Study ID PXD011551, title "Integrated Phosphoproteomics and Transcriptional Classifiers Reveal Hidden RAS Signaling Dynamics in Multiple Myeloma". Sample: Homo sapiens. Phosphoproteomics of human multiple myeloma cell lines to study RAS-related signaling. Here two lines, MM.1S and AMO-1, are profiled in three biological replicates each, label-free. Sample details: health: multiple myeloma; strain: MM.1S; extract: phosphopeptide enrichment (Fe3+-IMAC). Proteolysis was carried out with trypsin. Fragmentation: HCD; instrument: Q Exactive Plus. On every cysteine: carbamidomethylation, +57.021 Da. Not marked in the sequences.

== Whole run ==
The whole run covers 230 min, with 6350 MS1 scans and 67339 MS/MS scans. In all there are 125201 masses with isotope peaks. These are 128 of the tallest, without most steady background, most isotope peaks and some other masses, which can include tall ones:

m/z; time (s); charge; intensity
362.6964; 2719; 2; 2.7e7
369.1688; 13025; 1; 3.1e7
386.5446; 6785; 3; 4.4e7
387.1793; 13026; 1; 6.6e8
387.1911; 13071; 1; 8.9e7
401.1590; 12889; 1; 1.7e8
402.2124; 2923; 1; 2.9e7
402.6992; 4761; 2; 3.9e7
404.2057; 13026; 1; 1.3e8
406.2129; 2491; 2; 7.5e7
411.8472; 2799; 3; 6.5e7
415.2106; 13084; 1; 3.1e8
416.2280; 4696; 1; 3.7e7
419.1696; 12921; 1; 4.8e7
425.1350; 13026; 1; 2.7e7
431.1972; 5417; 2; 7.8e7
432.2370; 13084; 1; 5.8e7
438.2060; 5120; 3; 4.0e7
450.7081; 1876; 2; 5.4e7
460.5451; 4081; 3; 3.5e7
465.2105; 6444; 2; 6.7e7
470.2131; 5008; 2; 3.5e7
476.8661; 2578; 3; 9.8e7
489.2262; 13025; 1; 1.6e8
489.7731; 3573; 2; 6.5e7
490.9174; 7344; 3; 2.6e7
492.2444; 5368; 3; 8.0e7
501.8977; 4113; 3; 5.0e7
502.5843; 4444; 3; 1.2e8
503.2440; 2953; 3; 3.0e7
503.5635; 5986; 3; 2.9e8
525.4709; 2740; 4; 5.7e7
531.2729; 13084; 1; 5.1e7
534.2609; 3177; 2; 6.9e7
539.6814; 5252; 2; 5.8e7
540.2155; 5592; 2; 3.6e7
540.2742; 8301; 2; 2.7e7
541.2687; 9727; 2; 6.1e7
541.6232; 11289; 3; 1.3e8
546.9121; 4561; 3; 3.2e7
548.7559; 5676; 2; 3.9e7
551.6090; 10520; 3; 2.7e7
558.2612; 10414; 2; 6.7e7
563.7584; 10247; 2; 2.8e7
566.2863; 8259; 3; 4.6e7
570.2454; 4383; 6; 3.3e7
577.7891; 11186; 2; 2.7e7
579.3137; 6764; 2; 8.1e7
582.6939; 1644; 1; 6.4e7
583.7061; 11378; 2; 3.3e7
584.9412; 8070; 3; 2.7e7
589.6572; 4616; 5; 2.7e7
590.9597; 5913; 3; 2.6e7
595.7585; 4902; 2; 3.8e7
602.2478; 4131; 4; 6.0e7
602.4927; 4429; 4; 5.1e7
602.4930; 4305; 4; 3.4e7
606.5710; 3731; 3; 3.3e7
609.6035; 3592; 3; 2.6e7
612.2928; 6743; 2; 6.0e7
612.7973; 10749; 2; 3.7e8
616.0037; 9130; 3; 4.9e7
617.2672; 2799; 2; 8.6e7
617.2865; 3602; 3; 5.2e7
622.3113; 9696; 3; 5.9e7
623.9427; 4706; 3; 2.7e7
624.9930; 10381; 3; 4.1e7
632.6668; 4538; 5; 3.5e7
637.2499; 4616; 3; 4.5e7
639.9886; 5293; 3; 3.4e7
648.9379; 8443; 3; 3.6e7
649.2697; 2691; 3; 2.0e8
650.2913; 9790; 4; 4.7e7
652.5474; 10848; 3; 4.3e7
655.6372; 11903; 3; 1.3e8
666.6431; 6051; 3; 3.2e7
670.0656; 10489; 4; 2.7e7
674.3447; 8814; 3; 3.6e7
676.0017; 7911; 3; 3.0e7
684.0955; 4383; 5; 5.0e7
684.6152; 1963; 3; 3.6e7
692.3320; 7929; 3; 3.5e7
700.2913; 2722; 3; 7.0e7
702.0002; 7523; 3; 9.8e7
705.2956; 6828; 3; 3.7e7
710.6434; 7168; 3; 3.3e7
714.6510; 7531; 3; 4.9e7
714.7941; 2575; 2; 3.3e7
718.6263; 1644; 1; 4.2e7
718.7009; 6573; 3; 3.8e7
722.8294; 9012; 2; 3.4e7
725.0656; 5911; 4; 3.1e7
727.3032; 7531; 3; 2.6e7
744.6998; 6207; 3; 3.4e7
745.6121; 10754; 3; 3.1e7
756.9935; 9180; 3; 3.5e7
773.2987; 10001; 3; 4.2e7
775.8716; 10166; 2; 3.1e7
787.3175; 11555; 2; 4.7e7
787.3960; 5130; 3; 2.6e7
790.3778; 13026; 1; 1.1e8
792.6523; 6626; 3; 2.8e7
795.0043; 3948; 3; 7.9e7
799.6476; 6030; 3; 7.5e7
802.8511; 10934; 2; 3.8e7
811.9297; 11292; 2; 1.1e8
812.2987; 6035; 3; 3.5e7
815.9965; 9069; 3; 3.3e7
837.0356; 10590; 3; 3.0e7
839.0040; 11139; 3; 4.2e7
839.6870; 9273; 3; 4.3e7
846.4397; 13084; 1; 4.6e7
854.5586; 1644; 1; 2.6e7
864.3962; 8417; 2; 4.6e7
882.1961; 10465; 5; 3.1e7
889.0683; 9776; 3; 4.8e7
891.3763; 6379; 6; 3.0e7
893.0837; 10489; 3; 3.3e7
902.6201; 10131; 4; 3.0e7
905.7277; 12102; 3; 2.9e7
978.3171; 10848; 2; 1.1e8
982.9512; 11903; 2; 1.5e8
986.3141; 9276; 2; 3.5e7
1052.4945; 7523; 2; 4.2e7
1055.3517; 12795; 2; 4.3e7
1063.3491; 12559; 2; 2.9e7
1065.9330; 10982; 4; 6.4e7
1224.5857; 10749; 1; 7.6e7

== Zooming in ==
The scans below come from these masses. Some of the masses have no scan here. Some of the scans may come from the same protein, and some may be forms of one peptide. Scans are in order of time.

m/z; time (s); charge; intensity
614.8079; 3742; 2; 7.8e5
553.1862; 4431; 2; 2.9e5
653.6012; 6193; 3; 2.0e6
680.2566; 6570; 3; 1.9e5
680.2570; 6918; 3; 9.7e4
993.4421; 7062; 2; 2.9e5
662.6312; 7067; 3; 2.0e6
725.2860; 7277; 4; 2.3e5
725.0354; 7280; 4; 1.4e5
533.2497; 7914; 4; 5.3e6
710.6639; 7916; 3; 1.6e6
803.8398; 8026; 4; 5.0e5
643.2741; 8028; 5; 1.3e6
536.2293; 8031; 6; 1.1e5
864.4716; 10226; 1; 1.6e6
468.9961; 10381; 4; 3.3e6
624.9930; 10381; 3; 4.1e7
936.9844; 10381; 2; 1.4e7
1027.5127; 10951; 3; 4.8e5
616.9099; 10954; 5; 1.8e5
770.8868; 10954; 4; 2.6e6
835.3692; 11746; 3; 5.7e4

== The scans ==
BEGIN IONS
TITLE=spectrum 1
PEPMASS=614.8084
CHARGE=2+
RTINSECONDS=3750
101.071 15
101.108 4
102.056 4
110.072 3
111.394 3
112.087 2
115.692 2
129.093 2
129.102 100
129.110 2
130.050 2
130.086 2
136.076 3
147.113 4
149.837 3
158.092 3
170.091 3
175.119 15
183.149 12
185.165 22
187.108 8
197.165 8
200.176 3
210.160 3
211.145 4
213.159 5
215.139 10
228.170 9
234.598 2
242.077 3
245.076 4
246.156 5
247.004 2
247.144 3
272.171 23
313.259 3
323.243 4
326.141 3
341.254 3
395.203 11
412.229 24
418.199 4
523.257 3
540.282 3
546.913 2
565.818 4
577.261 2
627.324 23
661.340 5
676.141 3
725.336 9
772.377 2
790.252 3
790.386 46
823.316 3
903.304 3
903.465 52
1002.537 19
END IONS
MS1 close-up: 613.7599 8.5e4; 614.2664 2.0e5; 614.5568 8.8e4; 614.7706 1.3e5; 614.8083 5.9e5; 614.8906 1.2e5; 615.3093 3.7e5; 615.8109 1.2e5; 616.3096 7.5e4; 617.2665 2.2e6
Fragment annotation: {"175.119": "y1", "246.156": "y2", "228.170": "b2", "341.254": "b3", "158.092": "y1-NH3", "412.229": "y4-H3PO4", "540.282": "y5-H3PO4", "627.324": "y6-H3PO4", "790.386": "y7-H3PO4", "903.465": "y8-H3PO4", "1002.537": "y9-H3PO4", "210.160": "b2-H2O", "211.145": "b2-NH3", "323.243": "b3-H2O", "101.108": "a1", "200.176": "a2", "313.259": "a3", "565.818": "parent-H3PO4^2+", "185.165": "internal-VI-CO", "213.159": "internal-VI", "101.071": "imm(Q)", "112.087": "imm(R-NH3)", "136.076": "imm(Y)"}
Proposed peptide: KVIYSQPS(+79.97)AR (prob. 80%); else KVIYS(+79.97)QPSAR (prob. 20%)
Source protein: Junctional adhesion molecule A (F11R, Q9Y624)

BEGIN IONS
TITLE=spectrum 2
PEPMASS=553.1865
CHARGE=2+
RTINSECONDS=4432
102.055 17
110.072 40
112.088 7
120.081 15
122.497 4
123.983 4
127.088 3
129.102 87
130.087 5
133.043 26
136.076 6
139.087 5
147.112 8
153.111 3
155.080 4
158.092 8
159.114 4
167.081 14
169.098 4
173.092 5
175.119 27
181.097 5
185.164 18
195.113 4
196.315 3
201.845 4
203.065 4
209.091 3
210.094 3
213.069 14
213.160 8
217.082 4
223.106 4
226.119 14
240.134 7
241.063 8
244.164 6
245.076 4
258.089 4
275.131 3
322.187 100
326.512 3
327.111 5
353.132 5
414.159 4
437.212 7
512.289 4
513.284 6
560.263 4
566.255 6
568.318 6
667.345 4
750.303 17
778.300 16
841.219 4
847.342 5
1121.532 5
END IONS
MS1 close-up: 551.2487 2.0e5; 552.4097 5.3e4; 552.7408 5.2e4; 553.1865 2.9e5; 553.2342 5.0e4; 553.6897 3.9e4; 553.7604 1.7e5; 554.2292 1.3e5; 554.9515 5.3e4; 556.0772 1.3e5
Fragment annotation: {"175.119": "y1", "322.187": "y2", "437.212": "y3", "566.255": "y4", "258.089": "b2", "158.092": "y1-NH3", "750.303": "y6-H3PO4", "847.342": "y7-H3PO4", "327.111": "b3-H3PO4", "133.043": "a1", "102.055": "imm(E)", "112.088": "imm(R-NH3)", "120.081": "imm(F)"}
Proposed peptide: CPS(+79.97)DEDFR (prob. 99%)
Source protein: RNA-binding protein 12B (RBM12B, Q8IXT5)

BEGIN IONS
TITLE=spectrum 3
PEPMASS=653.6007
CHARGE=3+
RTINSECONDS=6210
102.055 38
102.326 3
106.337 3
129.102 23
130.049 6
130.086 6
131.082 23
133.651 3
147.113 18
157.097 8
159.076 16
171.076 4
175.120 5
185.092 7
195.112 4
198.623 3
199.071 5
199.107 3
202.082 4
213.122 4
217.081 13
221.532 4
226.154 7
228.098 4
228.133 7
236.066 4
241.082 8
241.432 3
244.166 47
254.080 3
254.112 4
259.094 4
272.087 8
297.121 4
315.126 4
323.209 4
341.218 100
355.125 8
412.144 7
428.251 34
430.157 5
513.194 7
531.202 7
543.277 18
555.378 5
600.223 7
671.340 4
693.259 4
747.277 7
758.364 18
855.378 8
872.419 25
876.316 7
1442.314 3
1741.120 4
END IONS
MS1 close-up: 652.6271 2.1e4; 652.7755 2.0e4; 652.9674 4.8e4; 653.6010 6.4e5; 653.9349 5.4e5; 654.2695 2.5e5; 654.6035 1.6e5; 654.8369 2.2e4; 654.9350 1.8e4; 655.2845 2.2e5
Fragment annotation: {"147.113": "y1", "244.166": "y2", "341.218": "y3", "428.251": "y4", "543.277": "y5", "671.340": "y6", "758.364": "y7", "872.419": "y8", "159.076": "b2", "129.102": "y1-H2O", "130.086": "y1-NH3", "226.154": "y2-H2O", "323.209": "y3-H2O", "855.378": "y8-NH3", "228.098": "b3-H3PO4", "315.126": "b4-H3PO4", "430.157": "b5-H3PO4", "531.202": "b6-H3PO4", "747.277": "b8-H3PO4", "876.316": "b9-H3PO4", "131.082": "a2", "157.097": "internal-SP-CO", "185.092": "internal-SP", "195.112": "internal-PP", "199.071": "internal-DT-H2O", "202.082": "internal-NS", "217.081": "internal-DT", "228.133": "internal-LN", "241.082": "internal-EE-H2O", "259.094": "internal-EE", "102.055": "imm(E)"}
Proposed peptide: SAS(+79.97)SDTSEELNSQDSPPK (prob. 50%); else SASS(+79.97)DTSEELNSQDSPPK (prob. 30%); else SASSDTS(+79.97)EELNSQDSPPK (prob. 10%); else SASSDT(+79.97)SEELNSQDSPPK (prob. 5%)
Source protein: Na(+)/H(+) exchange regulatory cofactor NHE-RF1 (NHERF1, O14745)

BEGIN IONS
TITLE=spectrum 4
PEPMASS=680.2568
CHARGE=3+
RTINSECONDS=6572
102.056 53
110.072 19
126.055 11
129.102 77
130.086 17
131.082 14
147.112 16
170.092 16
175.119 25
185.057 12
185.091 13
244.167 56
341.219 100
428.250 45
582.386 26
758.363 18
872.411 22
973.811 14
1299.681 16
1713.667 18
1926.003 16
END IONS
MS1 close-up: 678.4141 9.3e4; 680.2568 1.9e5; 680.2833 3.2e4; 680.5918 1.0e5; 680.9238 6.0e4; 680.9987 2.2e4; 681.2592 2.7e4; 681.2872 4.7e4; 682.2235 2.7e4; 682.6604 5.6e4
Fragment annotation: {"147.112": "y1", "244.167": "y2", "341.219": "y3", "428.250": "y4", "758.363": "y7", "872.411": "y8", "129.102": "y1-H2O", "130.086": "y1-NH3", "131.082": "a2", "185.091": "internal-SP", "102.056": "imm(E)"}
Proposed peptide: SASS(+79.97)DTS(+79.97)EELNSQDSPPK (prob. 15%); else SAS(+79.97)S(+79.97)DTSEELNSQDSPPK (prob. 15%); else SAS(+79.97)SDTS(+79.97)EELNSQDSPPK (prob. 10%); else S(+79.97)ASS(+79.97)DTSEELNSQDSPPK (prob. 10%)
Source protein: Na(+)/H(+) exchange regulatory cofactor NHE-RF1 (NHERF1, O14745), if the peptide is right

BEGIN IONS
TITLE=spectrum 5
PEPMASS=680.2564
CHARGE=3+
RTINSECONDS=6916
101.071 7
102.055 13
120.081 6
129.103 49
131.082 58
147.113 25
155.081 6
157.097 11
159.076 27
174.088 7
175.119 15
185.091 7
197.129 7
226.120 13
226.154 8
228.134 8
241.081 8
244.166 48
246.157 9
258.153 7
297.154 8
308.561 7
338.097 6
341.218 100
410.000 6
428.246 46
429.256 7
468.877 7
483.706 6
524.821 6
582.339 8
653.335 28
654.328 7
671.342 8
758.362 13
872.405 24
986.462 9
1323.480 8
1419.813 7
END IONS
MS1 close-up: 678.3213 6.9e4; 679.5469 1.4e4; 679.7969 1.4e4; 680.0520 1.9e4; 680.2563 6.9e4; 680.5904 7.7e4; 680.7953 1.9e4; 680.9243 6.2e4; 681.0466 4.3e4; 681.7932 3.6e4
Fragment annotation: {"147.113": "y1", "244.166": "y2", "341.218": "y3", "428.246": "y4", "671.342": "y6", "758.362": "y7", "872.405": "y8", "159.076": "b2", "129.103": "y1-H2O", "226.154": "y2-H2O", "653.335": "y6-H2O", "131.082": "a2", "157.097": "internal-SP-CO", "185.091": "internal-SP", "228.134": "internal-LN", "101.071": "imm(Q)", "102.055": "imm(E)"}
Proposed peptide: SAS(+79.97)SDTS(+79.97)EELNSQDSPPK (prob. 20%); else SASS(+79.97)DTS(+79.97)EELNSQDSPPK (prob. 20%); else SAS(+79.97)S(+79.97)DTSEELNSQDSPPK (prob. 20%); else SAS(+79.97)SDT(+79.97)SEELNSQDSPPK (prob. 10%)
Source protein: Na(+)/H(+) exchange regulatory cofactor NHE-RF1 (NHERF1, O14745), if the peptide is right

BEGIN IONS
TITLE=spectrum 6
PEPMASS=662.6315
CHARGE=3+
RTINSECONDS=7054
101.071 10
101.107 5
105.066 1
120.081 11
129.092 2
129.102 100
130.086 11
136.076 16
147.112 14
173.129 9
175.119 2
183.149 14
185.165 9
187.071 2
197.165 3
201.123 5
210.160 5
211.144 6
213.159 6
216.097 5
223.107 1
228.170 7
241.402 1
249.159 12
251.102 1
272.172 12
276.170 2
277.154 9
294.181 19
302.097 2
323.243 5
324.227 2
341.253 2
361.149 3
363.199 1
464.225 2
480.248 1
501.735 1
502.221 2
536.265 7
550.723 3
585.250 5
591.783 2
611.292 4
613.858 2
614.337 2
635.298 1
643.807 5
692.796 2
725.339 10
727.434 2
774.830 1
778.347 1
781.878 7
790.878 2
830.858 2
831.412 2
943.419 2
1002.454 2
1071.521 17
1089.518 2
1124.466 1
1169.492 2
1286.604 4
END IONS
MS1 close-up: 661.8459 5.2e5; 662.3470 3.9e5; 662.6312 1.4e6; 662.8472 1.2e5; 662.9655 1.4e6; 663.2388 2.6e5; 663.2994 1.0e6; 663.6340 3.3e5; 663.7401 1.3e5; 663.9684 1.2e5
Fragment annotation: {"147.112": "y1", "294.181": "y2", "480.248": "y4", "502.221": "y8^2+", "228.170": "b2", "341.253": "b3", "129.102": "y1-H2O", "130.086": "y1-NH3", "276.170": "y2-H2O", "277.154": "y2-NH3", "1169.492": "y10-H3PO4", "585.250": "y10-H3PO4^2+", "692.796": "y12-H3PO4^2+", "830.858": "y14-H3PO4^2+", "210.160": "b2-H2O", "211.144": "b2-NH3", "323.243": "b3-H2O", "324.227": "b3-NH3", "101.107": "a1", "101.071": "imm(Q)", "120.081": "imm(F)", "136.076": "imm(Y)"}
Proposed peptide: KVIYSQPS(+79.97)ARS(+79.97)EGEFK (prob. 95%)
Source protein: Junctional adhesion molecule A (F11R, Q9Y624)

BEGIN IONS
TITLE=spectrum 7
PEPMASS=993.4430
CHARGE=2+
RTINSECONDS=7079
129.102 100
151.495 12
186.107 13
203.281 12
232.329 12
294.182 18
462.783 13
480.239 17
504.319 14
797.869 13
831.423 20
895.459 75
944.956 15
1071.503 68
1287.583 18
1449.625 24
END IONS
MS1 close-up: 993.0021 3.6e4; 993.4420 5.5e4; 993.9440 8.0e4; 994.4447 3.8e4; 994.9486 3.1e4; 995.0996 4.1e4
Fragment annotation: {"294.182": "y2", "480.239": "y4", "504.319": "b4", "129.102": "y1-H2O", "797.869": "b14-H3PO4^2+"}
Proposed peptide: KVIYS(+79.97)QPS(+79.97)ARSEGEFK (prob. 20%); else KVIYS(+79.97)QPSARS(+79.97)EGEFK (prob. 20%); else KVIYSQPS(+79.97)ARS(+79.97)EGEFK (prob. 15%)
Source protein: Junctional adhesion molecule A (F11R, Q9Y624), if the peptide is right

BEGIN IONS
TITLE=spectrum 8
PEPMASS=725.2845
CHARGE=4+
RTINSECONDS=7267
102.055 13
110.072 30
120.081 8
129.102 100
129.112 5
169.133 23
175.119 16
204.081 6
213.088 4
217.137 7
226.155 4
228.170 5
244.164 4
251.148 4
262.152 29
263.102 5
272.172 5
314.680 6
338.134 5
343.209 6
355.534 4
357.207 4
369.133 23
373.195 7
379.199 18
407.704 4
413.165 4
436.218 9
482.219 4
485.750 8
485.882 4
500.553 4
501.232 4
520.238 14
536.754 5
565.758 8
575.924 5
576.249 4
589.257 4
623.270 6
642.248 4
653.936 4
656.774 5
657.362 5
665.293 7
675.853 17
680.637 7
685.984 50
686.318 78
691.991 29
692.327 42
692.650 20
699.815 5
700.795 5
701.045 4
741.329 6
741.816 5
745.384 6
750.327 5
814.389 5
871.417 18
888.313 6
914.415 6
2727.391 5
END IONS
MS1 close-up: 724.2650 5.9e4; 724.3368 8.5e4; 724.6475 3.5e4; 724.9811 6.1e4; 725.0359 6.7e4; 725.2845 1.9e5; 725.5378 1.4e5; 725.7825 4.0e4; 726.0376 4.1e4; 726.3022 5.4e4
Fragment annotation: {"175.119": "y1", "262.152": "y2", "520.238": "y4", "745.384": "y6", "373.195": "y6^2+", "656.774": "y11^2+", "369.133": "b3", "482.219": "b4", "642.248": "b5", "888.313": "b7", "407.704": "y7-H3PO4^2+", "436.218": "y8-H3PO4^2+", "485.750": "y9-H3PO4^2+", "665.293": "y12-H3PO4^2+", "204.081": "a2", "102.055": "imm(E)", "110.072": "imm(H)", "129.112": "imm(R)"}
Proposed peptide: CAHLCMDS(+79.97)VKTSDDEVGS(+79.97)PKEESR picked at isotope +1 (prob. 50%); else CAHLCMDSVKTS(+79.97)DDEVGS(+79.97)PKEESR picked at isotope +1 (prob. 30%); else CAHLCMDSVKT(+79.97)SDDEVGS(+79.97)PKEESR picked at isotope +1 (prob. 15%)
Source protein: Aftiphilin (AFTPH, Q6ULP2)

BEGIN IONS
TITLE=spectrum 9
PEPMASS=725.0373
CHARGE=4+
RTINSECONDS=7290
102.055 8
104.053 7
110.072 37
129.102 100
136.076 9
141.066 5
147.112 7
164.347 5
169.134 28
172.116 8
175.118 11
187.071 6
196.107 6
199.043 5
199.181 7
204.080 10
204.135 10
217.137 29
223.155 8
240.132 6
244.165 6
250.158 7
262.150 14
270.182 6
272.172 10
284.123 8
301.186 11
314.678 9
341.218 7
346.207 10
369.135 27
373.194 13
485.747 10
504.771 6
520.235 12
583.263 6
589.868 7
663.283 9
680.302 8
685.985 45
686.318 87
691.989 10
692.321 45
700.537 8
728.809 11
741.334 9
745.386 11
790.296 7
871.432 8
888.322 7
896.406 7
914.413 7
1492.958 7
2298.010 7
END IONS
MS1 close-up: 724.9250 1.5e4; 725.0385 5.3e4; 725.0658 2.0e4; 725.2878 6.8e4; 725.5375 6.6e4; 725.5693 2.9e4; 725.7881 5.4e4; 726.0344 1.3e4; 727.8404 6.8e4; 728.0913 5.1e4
Fragment annotation: {"175.118": "y1", "262.150": "y2", "520.235": "y4", "745.386": "y6", "373.194": "y6^2+", "369.135": "b3", "888.322": "b7", "871.432": "y8-H3PO4", "485.747": "y9-H3PO4^2+", "204.080": "a2", "700.537": "parent-H3PO4^4+", "102.055": "imm(E)", "104.053": "imm(M)", "110.072": "imm(H)"}
Proposed peptide: CAHLCMDS(+79.97)VKTSDDEVGS(+79.97)PKEESR (prob. 40%); else CAHLCMDSVKTS(+79.97)DDEVGS(+79.97)PKEESR (prob. 30%); else CAHLCMDSVKT(+79.97)SDDEVGS(+79.97)PKEESR (prob. 15%)
Source protein: Aftiphilin (AFTPH, Q6ULP2)

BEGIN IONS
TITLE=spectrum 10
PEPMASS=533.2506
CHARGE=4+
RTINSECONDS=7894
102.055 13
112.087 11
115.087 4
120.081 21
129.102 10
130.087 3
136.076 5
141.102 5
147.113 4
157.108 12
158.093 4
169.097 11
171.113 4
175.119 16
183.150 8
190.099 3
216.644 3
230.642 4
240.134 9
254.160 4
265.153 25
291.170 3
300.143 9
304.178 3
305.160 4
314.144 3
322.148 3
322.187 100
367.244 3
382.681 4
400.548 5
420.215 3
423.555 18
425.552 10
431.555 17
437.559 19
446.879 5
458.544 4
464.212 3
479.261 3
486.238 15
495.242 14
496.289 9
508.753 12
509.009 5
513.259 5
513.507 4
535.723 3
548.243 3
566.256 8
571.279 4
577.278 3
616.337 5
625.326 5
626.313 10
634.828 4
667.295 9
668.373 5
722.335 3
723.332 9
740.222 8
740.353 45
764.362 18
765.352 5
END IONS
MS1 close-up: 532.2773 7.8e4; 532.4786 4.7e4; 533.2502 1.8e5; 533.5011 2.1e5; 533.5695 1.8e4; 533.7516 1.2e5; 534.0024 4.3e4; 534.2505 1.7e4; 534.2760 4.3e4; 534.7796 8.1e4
Fragment annotation: {"175.119": "y1", "322.187": "y2", "566.256": "y4", "667.295": "y5", "764.362": "y6", "382.681": "y6^2+", "464.212": "y10^3+", "254.160": "b2", "367.244": "b3", "496.289": "b4", "625.326": "b5", "740.353": "b6", "400.548": "b9^3+", "157.108": "y1-H2O", "158.093": "y1-NH3", "304.178": "y2-H2O", "305.160": "y2-NH3", "548.243": "y4-H2O", "495.242": "y8-H3PO4^2+", "535.723": "y8-NH3^2+", "479.261": "b4-NH3", "240.134": "b4-NH3^2+", "722.335": "b6-H2O", "723.332": "b6-NH3", "513.259": "b8-H2O^2+", "634.828": "b10-H3PO4^2+", "508.753": "parent-H3PO4^4+", "102.055": "imm(E)", "112.087": "imm(R-NH3)", "120.081": "imm(F)"}
Proposed peptide: RPLEEDFRRS(+79.97)PTEDFR (prob. 99%)
Source protein: RNA-binding protein 12B (RBM12B, Q8IXT5)

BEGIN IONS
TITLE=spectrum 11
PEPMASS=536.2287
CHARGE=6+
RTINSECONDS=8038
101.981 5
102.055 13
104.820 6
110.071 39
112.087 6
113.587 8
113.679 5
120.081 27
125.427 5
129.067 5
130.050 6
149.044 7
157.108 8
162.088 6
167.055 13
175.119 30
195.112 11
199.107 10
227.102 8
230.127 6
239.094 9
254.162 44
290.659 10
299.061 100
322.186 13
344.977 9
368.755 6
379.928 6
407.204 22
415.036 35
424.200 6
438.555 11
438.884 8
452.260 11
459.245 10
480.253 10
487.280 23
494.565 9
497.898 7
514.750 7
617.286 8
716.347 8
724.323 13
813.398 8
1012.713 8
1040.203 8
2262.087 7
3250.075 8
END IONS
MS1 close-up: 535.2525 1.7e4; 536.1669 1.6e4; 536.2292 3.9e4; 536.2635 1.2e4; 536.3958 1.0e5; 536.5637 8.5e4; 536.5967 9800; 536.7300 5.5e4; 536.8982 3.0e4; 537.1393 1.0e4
Fragment annotation: {"175.119": "y1", "322.186": "y2", "459.245": "y3", "230.127": "y3^2+", "716.347": "y5", "813.398": "y6", "407.204": "y6^2+", "254.162": "b2", "480.253": "b4", "724.323": "b6", "157.108": "y1-H2O", "617.286": "b10-H3PO4^2+", "452.260": "a4", "102.055": "imm(E)", "110.071": "imm(H)", "112.087": "imm(R-NH3)", "120.081": "imm(F)"}
Proposed peptide: RPPEEDFRHS(+79.97)PEEDFRQS(+79.97)PQEHFR (prob. 90%)
Source protein: RNA-binding protein 12B (RBM12B, Q8IXT5)

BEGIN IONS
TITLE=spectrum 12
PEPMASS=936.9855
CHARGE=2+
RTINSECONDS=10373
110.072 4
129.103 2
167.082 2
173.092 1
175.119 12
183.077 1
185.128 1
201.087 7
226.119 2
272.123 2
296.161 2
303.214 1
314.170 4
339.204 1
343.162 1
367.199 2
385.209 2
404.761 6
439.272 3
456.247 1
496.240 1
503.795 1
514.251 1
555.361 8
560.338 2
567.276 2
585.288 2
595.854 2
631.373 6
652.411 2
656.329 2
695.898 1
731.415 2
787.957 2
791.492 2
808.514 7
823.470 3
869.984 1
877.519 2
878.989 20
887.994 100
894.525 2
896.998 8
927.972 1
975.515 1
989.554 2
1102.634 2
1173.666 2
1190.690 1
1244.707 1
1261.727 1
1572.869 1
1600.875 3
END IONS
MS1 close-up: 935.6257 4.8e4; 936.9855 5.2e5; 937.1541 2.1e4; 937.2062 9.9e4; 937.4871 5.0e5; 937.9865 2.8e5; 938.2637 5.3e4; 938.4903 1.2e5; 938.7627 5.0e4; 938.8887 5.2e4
Fragment annotation: {"175.119": "y1", "555.361": "y5", "808.514": "y7", "975.515": "y8", "201.087": "b2", "314.170": "b3", "385.209": "b4", "514.251": "b5", "585.288": "b6", "656.329": "b7", "791.492": "y7-NH3", "439.272": "y8-H3PO4^2+", "503.795": "y9-H3PO4^2+", "560.338": "y10-H3PO4^2+", "595.854": "y11-H3PO4^2+", "1261.727": "y12-H3PO4", "631.373": "y12-H3PO4^2+", "695.898": "y13-H3PO4^2+", "731.415": "y14-H3PO4^2+", "787.957": "y15-H3PO4^2+", "823.470": "y16-H3PO4^2+", "183.077": "b2-H2O", "296.161": "b3-H2O", "367.199": "b4-H2O", "496.240": "b5-H2O", "567.276": "b6-H2O", "1600.875": "b16-H3PO4", "173.092": "a2", "887.994": "parent-H3PO4^2+", "927.972": "parent-H2O^2+", "185.128": "internal-AL", "272.123": "internal-AEA", "343.162": "internal-AEAA"}
Proposed peptide: EALAEAALES(+79.97)PRPALVR (prob. 99%)
Source protein: Na(+)/H(+) exchange regulatory cofactor NHE-RF1 (NHERF1, O14745)

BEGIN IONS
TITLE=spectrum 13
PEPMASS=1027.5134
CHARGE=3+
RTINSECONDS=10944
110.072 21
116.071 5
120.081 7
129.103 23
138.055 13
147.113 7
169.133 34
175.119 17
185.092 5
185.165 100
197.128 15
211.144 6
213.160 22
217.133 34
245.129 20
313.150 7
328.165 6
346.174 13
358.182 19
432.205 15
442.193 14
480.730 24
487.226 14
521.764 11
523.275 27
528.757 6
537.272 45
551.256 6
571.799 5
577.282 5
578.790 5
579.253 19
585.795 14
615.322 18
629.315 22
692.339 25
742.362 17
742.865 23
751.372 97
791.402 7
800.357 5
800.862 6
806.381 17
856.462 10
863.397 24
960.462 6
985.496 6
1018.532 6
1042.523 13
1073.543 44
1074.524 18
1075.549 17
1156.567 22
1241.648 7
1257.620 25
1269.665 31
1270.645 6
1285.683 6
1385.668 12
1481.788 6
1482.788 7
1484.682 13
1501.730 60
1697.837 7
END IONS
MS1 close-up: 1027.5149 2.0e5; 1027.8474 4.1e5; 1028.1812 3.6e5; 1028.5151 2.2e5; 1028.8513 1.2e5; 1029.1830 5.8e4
Fragment annotation: {"175.119": "y1", "800.357": "y13^2+", "213.160": "b2", "791.402": "b7", "1018.532": "b9", "1075.549": "b10", "1285.683": "b12", "1481.788": "b14", "358.182": "y3-H3PO4", "487.226": "y4-H3PO4", "615.322": "y5-H3PO4", "856.462": "y7-H3PO4", "985.496": "y8-H3PO4", "1042.523": "y9-H3PO4", "521.764": "y9-H3PO4^2+", "1156.567": "y10-H3PO4", "578.790": "y10-H3PO4^2+", "1257.620": "y11-H3PO4", "629.315": "y11-H3PO4^2+", "1501.730": "y13-H3PO4", "751.372": "y13-H3PO4^2+", "1697.837": "y15-H3PO4", "185.165": "a2", "169.133": "internal-PV-CO", "185.092": "internal-PS", "197.128": "internal-PV", "211.144": "internal-IP", "217.133": "internal-PF-CO", "245.129": "internal-PF", "313.150": "internal-PSQ", "328.165": "internal-PFT-H2O", "346.174": "internal-PFT", "442.193": "internal-PSQE", "579.253": "internal-PSQEH", "692.339": "internal-PSQEHL", "110.072": "imm(H)", "120.081": "imm(F)", "800.862": "y13^2+ iso1", "1482.788": "b14 iso1"}
Proposed peptide: VIPSQEHLNGPLPVPFTNGEIQKENS(+79.97)R (prob. 99%)
Source protein: Na(+)/H(+) exchange regulatory cofactor NHE-RF1 (NHERF1, O14745)

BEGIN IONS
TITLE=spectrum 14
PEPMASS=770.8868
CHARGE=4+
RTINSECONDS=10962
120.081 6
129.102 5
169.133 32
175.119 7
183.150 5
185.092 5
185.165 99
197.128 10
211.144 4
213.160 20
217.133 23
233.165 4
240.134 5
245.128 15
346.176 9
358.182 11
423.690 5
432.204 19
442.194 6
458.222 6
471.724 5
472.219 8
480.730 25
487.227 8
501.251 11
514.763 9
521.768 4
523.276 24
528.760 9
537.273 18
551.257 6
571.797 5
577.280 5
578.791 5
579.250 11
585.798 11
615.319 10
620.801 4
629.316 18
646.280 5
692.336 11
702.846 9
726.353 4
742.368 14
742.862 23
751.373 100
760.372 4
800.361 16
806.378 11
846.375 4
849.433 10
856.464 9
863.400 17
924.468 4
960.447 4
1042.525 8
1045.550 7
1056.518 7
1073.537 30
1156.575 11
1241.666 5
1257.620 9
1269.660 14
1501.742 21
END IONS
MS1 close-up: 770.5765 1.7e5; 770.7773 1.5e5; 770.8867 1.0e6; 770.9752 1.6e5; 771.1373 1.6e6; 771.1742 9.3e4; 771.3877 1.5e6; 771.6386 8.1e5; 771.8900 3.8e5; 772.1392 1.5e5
The same neutral mass as scan 13, at another charge and at about the same time. Recurring here: that scan's b2, y1 and y13^2+.
Fragment annotation: {"175.119": "y1", "800.361": "y13^2+", "726.353": "y19^3+", "213.160": "b2", "358.182": "y3-H3PO4", "487.227": "y4-H3PO4", "615.319": "y5-H3PO4", "856.464": "y7-H3PO4", "1042.525": "y9-H3PO4", "521.768": "y9-H3PO4^2+", "1156.575": "y10-H3PO4", "578.791": "y10-H3PO4^2+", "1257.620": "y11-H3PO4", "629.316": "y11-H3PO4^2+", "702.846": "y12-H3PO4^2+", "1501.742": "y13-H3PO4", "751.373": "y13-H3PO4^2+", "849.433": "y15-H3PO4^2+", "501.251": "b9-NH3^2+", "185.165": "a2", "169.133": "internal-PV-CO", "183.150": "internal-IP-CO", "185.092": "internal-PS", "197.128": "internal-PV", "211.144": "internal-IP", "217.133": "internal-PF-CO", "245.128": "internal-PF", "346.176": "internal-PFT", "442.194": "internal-PSQE", "579.250": "internal-PSQEH", "646.280": "internal-PFTNGE", "692.336": "internal-PSQEHL", "120.081": "imm(F)"}
Proposed peptide: VIPSQEHLNGPLPVPFTNGEIQKENS(+79.97)R (prob. 99%)
Source protein: Na(+)/H(+) exchange regulatory cofactor NHE-RF1 (NHERF1, O14745)

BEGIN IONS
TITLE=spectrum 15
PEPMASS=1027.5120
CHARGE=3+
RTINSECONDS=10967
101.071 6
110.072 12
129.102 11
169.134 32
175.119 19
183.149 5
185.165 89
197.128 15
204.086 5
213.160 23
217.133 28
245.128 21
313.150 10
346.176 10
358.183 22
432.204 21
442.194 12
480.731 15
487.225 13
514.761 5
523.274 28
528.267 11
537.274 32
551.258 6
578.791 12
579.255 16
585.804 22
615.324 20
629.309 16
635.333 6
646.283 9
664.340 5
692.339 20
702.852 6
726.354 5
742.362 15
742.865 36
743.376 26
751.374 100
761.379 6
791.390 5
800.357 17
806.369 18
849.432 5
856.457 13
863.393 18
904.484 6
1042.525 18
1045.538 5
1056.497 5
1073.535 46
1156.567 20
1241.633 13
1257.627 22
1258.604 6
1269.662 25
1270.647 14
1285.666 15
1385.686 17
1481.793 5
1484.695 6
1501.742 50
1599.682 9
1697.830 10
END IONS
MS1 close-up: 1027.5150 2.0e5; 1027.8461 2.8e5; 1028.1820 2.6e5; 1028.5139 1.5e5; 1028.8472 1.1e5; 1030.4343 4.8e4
The same neutral mass as scan 14, in a different charge state and at about the same time. Recurring here: scan 14's b2, y1 and y13^2+.
Fragment annotation: {"175.119": "y1", "1599.682": "y13", "800.357": "y13^2+", "213.160": "b2", "791.390": "b7", "904.484": "b8", "1285.666": "b12", "1481.793": "b14", "358.183": "y3-H3PO4", "487.225": "y4-H3PO4", "615.324": "y5-H3PO4", "743.376": "y6-H3PO4", "856.457": "y7-H3PO4", "1042.525": "y9-H3PO4", "1156.567": "y10-H3PO4", "578.791": "y10-H3PO4^2+", "1257.627": "y11-H3PO4", "629.309": "y11-H3PO4^2+", "702.852": "y12-H3PO4^2+", "1501.742": "y13-H3PO4", "751.374": "y13-H3PO4^2+", "1697.830": "y15-H3PO4", "849.432": "y15-H3PO4^2+", "1385.686": "y25-H3PO4^2+", "185.165": "a2", "169.134": "internal-PV-CO", "197.128": "internal-PV", "217.133": "internal-PF-CO", "245.128": "internal-PF", "313.150": "internal-PSQ", "346.176": "internal-PFT", "442.194": "internal-PSQE", "646.283": "internal-PFTNGE", "101.071": "imm(Q)", "110.072": "imm(H)"}
Proposed peptide: VIPSQEHLNGPLPVPFTNGEIQKENS(+79.97)R (prob. 99%)
Source protein: Na(+)/H(+) exchange regulatory cofactor NHE-RF1 (NHERF1, O14745)

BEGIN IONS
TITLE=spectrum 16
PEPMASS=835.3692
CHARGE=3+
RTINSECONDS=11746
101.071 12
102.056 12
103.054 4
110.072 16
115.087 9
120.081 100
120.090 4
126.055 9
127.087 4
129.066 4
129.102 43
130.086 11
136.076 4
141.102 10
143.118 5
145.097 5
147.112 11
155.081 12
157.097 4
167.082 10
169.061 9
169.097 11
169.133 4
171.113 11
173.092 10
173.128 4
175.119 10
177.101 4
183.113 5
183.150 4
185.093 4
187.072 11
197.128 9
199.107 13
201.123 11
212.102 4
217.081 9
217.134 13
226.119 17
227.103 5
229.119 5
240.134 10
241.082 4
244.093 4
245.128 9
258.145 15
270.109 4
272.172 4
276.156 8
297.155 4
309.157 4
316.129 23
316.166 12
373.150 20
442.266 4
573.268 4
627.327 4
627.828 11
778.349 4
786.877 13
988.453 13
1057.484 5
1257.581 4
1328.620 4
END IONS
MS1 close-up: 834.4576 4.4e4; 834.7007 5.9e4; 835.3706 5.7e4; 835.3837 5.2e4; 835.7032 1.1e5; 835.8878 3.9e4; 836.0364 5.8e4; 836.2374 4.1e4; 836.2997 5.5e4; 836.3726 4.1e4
Fragment annotation: {"147.112": "y1", "276.156": "y2", "988.453": "y8", "1057.484": "y18^2+", "187.072": "b2", "129.102": "y1-H2O", "130.086": "y1-NH3", "258.145": "y2-H2O", "1257.581": "y11-H3PO4", "1328.620": "y12-H3PO4", "778.349": "y13-H2O^2+", "786.877": "y14-H3PO4^2+", "169.061": "b2-H2O", "316.129": "b3-H2O", "373.150": "b4-H2O", "573.268": "b6-H2O", "102.056": "a1", "143.118": "internal-GL-CO", "171.113": "internal-GL", "173.128": "internal-LS-CO", "183.113": "internal-LS-H2O", "201.123": "internal-LS", "212.102": "internal-NP", "217.081": "internal-SE", "217.134": "internal-PF-CO", "244.093": "internal-EN", "245.128": "internal-PF", "316.166": "internal-PFA", "101.071": "imm(Q)", "120.081": "imm(F)"}
Proposed peptide: EGFGLSENPFASLS(+79.97)PDEQKDEK (prob. 75%); else EGFGLSENPFAS(+79.97)LSPDEQKDEK (prob. 15%)
Source protein: Nucleoporin NUP42 (NUP42, O15504)

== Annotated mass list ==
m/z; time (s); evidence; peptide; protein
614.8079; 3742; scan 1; KVIYSQPS(+79.97)AR (site uncertain); F11R
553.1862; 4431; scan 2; CPS(+79.97)DEDFR; RBM12B
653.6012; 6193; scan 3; SAS(+79.97)SDTSEELNSQDSPPK (site uncertain); NHERF1
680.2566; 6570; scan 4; SASS(+79.97)DTS(+79.97)EELNSQDSPPK (only a guess); NHERF1, if the peptide is right
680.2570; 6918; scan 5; SAS(+79.97)SDTS(+79.97)EELNSQDSPPK (only a guess); NHERF1, if the peptide is right
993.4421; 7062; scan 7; KVIYS(+79.97)QPS(+79.97)ARSEGEFK (only a guess); F11R, if the peptide is right
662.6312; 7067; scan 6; KVIYSQPS(+79.97)ARS(+79.97)EGEFK; F11R
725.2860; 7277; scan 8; CAHLCMDS(+79.97)VKTSDDEVGS(+79.97)PKEESR picked at isotope +1 (site uncertain); AFTPH
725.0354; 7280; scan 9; CAHLCMDS(+79.97)VKTSDDEVGS(+79.97)PKEESR (site uncertain); AFTPH
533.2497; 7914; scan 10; RPLEEDFRRS(+79.97)PTEDFR; RBM12B
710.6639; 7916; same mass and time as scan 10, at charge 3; RPLEEDFRRS(+79.97)PTEDFR; RBM12B
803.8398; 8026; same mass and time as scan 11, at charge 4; RPPEEDFRHS(+79.97)PEEDFRQS(+79.97)PQEHFR; RBM12B
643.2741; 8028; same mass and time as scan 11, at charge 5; RPPEEDFRHS(+79.97)PEEDFRQS(+79.97)PQEHFR; RBM12B
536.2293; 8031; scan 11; RPPEEDFRHS(+79.97)PEEDFRQS(+79.97)PQEHFR; RBM12B
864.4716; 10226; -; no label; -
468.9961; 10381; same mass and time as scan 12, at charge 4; EALAEAALES(+79.97)PRPALVR; NHERF1
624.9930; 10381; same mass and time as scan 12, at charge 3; EALAEAALES(+79.97)PRPALVR; NHERF1
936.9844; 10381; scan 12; EALAEAALES(+79.97)PRPALVR; NHERF1
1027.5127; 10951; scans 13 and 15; VIPSQEHLNGPLPVPFTNGEIQKENS(+79.97)R; NHERF1
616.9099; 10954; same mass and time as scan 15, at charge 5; VIPSQEHLNGPLPVPFTNGEIQKENS(+79.97)R; NHERF1
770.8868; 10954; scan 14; VIPSQEHLNGPLPVPFTNGEIQKENS(+79.97)R; NHERF1
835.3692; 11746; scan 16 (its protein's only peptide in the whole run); EGFGLSENPFASLS(+79.97)PDEQKDEK (site uncertain); NUP42 (rests on one peptide)

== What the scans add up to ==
- Scans 1 and 6: 2 peptides of Junctional adhesion molecule A (F11R, Q9Y624). These scans cover residues 277-292 of its 299 residues. Scan 7 may belong here too.
- Scans 2, 10 and 11: 3 peptides of RNA-binding protein 12B (RBM12B, Q8IXT5). These scans cover residues 629-644, 701-724 and 837-844 of its 1001 residues.
- Scans 3, 12, 13, 14 and 15: 3 peptides of Na(+)/H(+) exchange regulatory cofactor NHE-RF1 (NHERF1, O14745). These scans cover residues 244-305 of its 358 residues. Scans 4 and 5 may belong here too.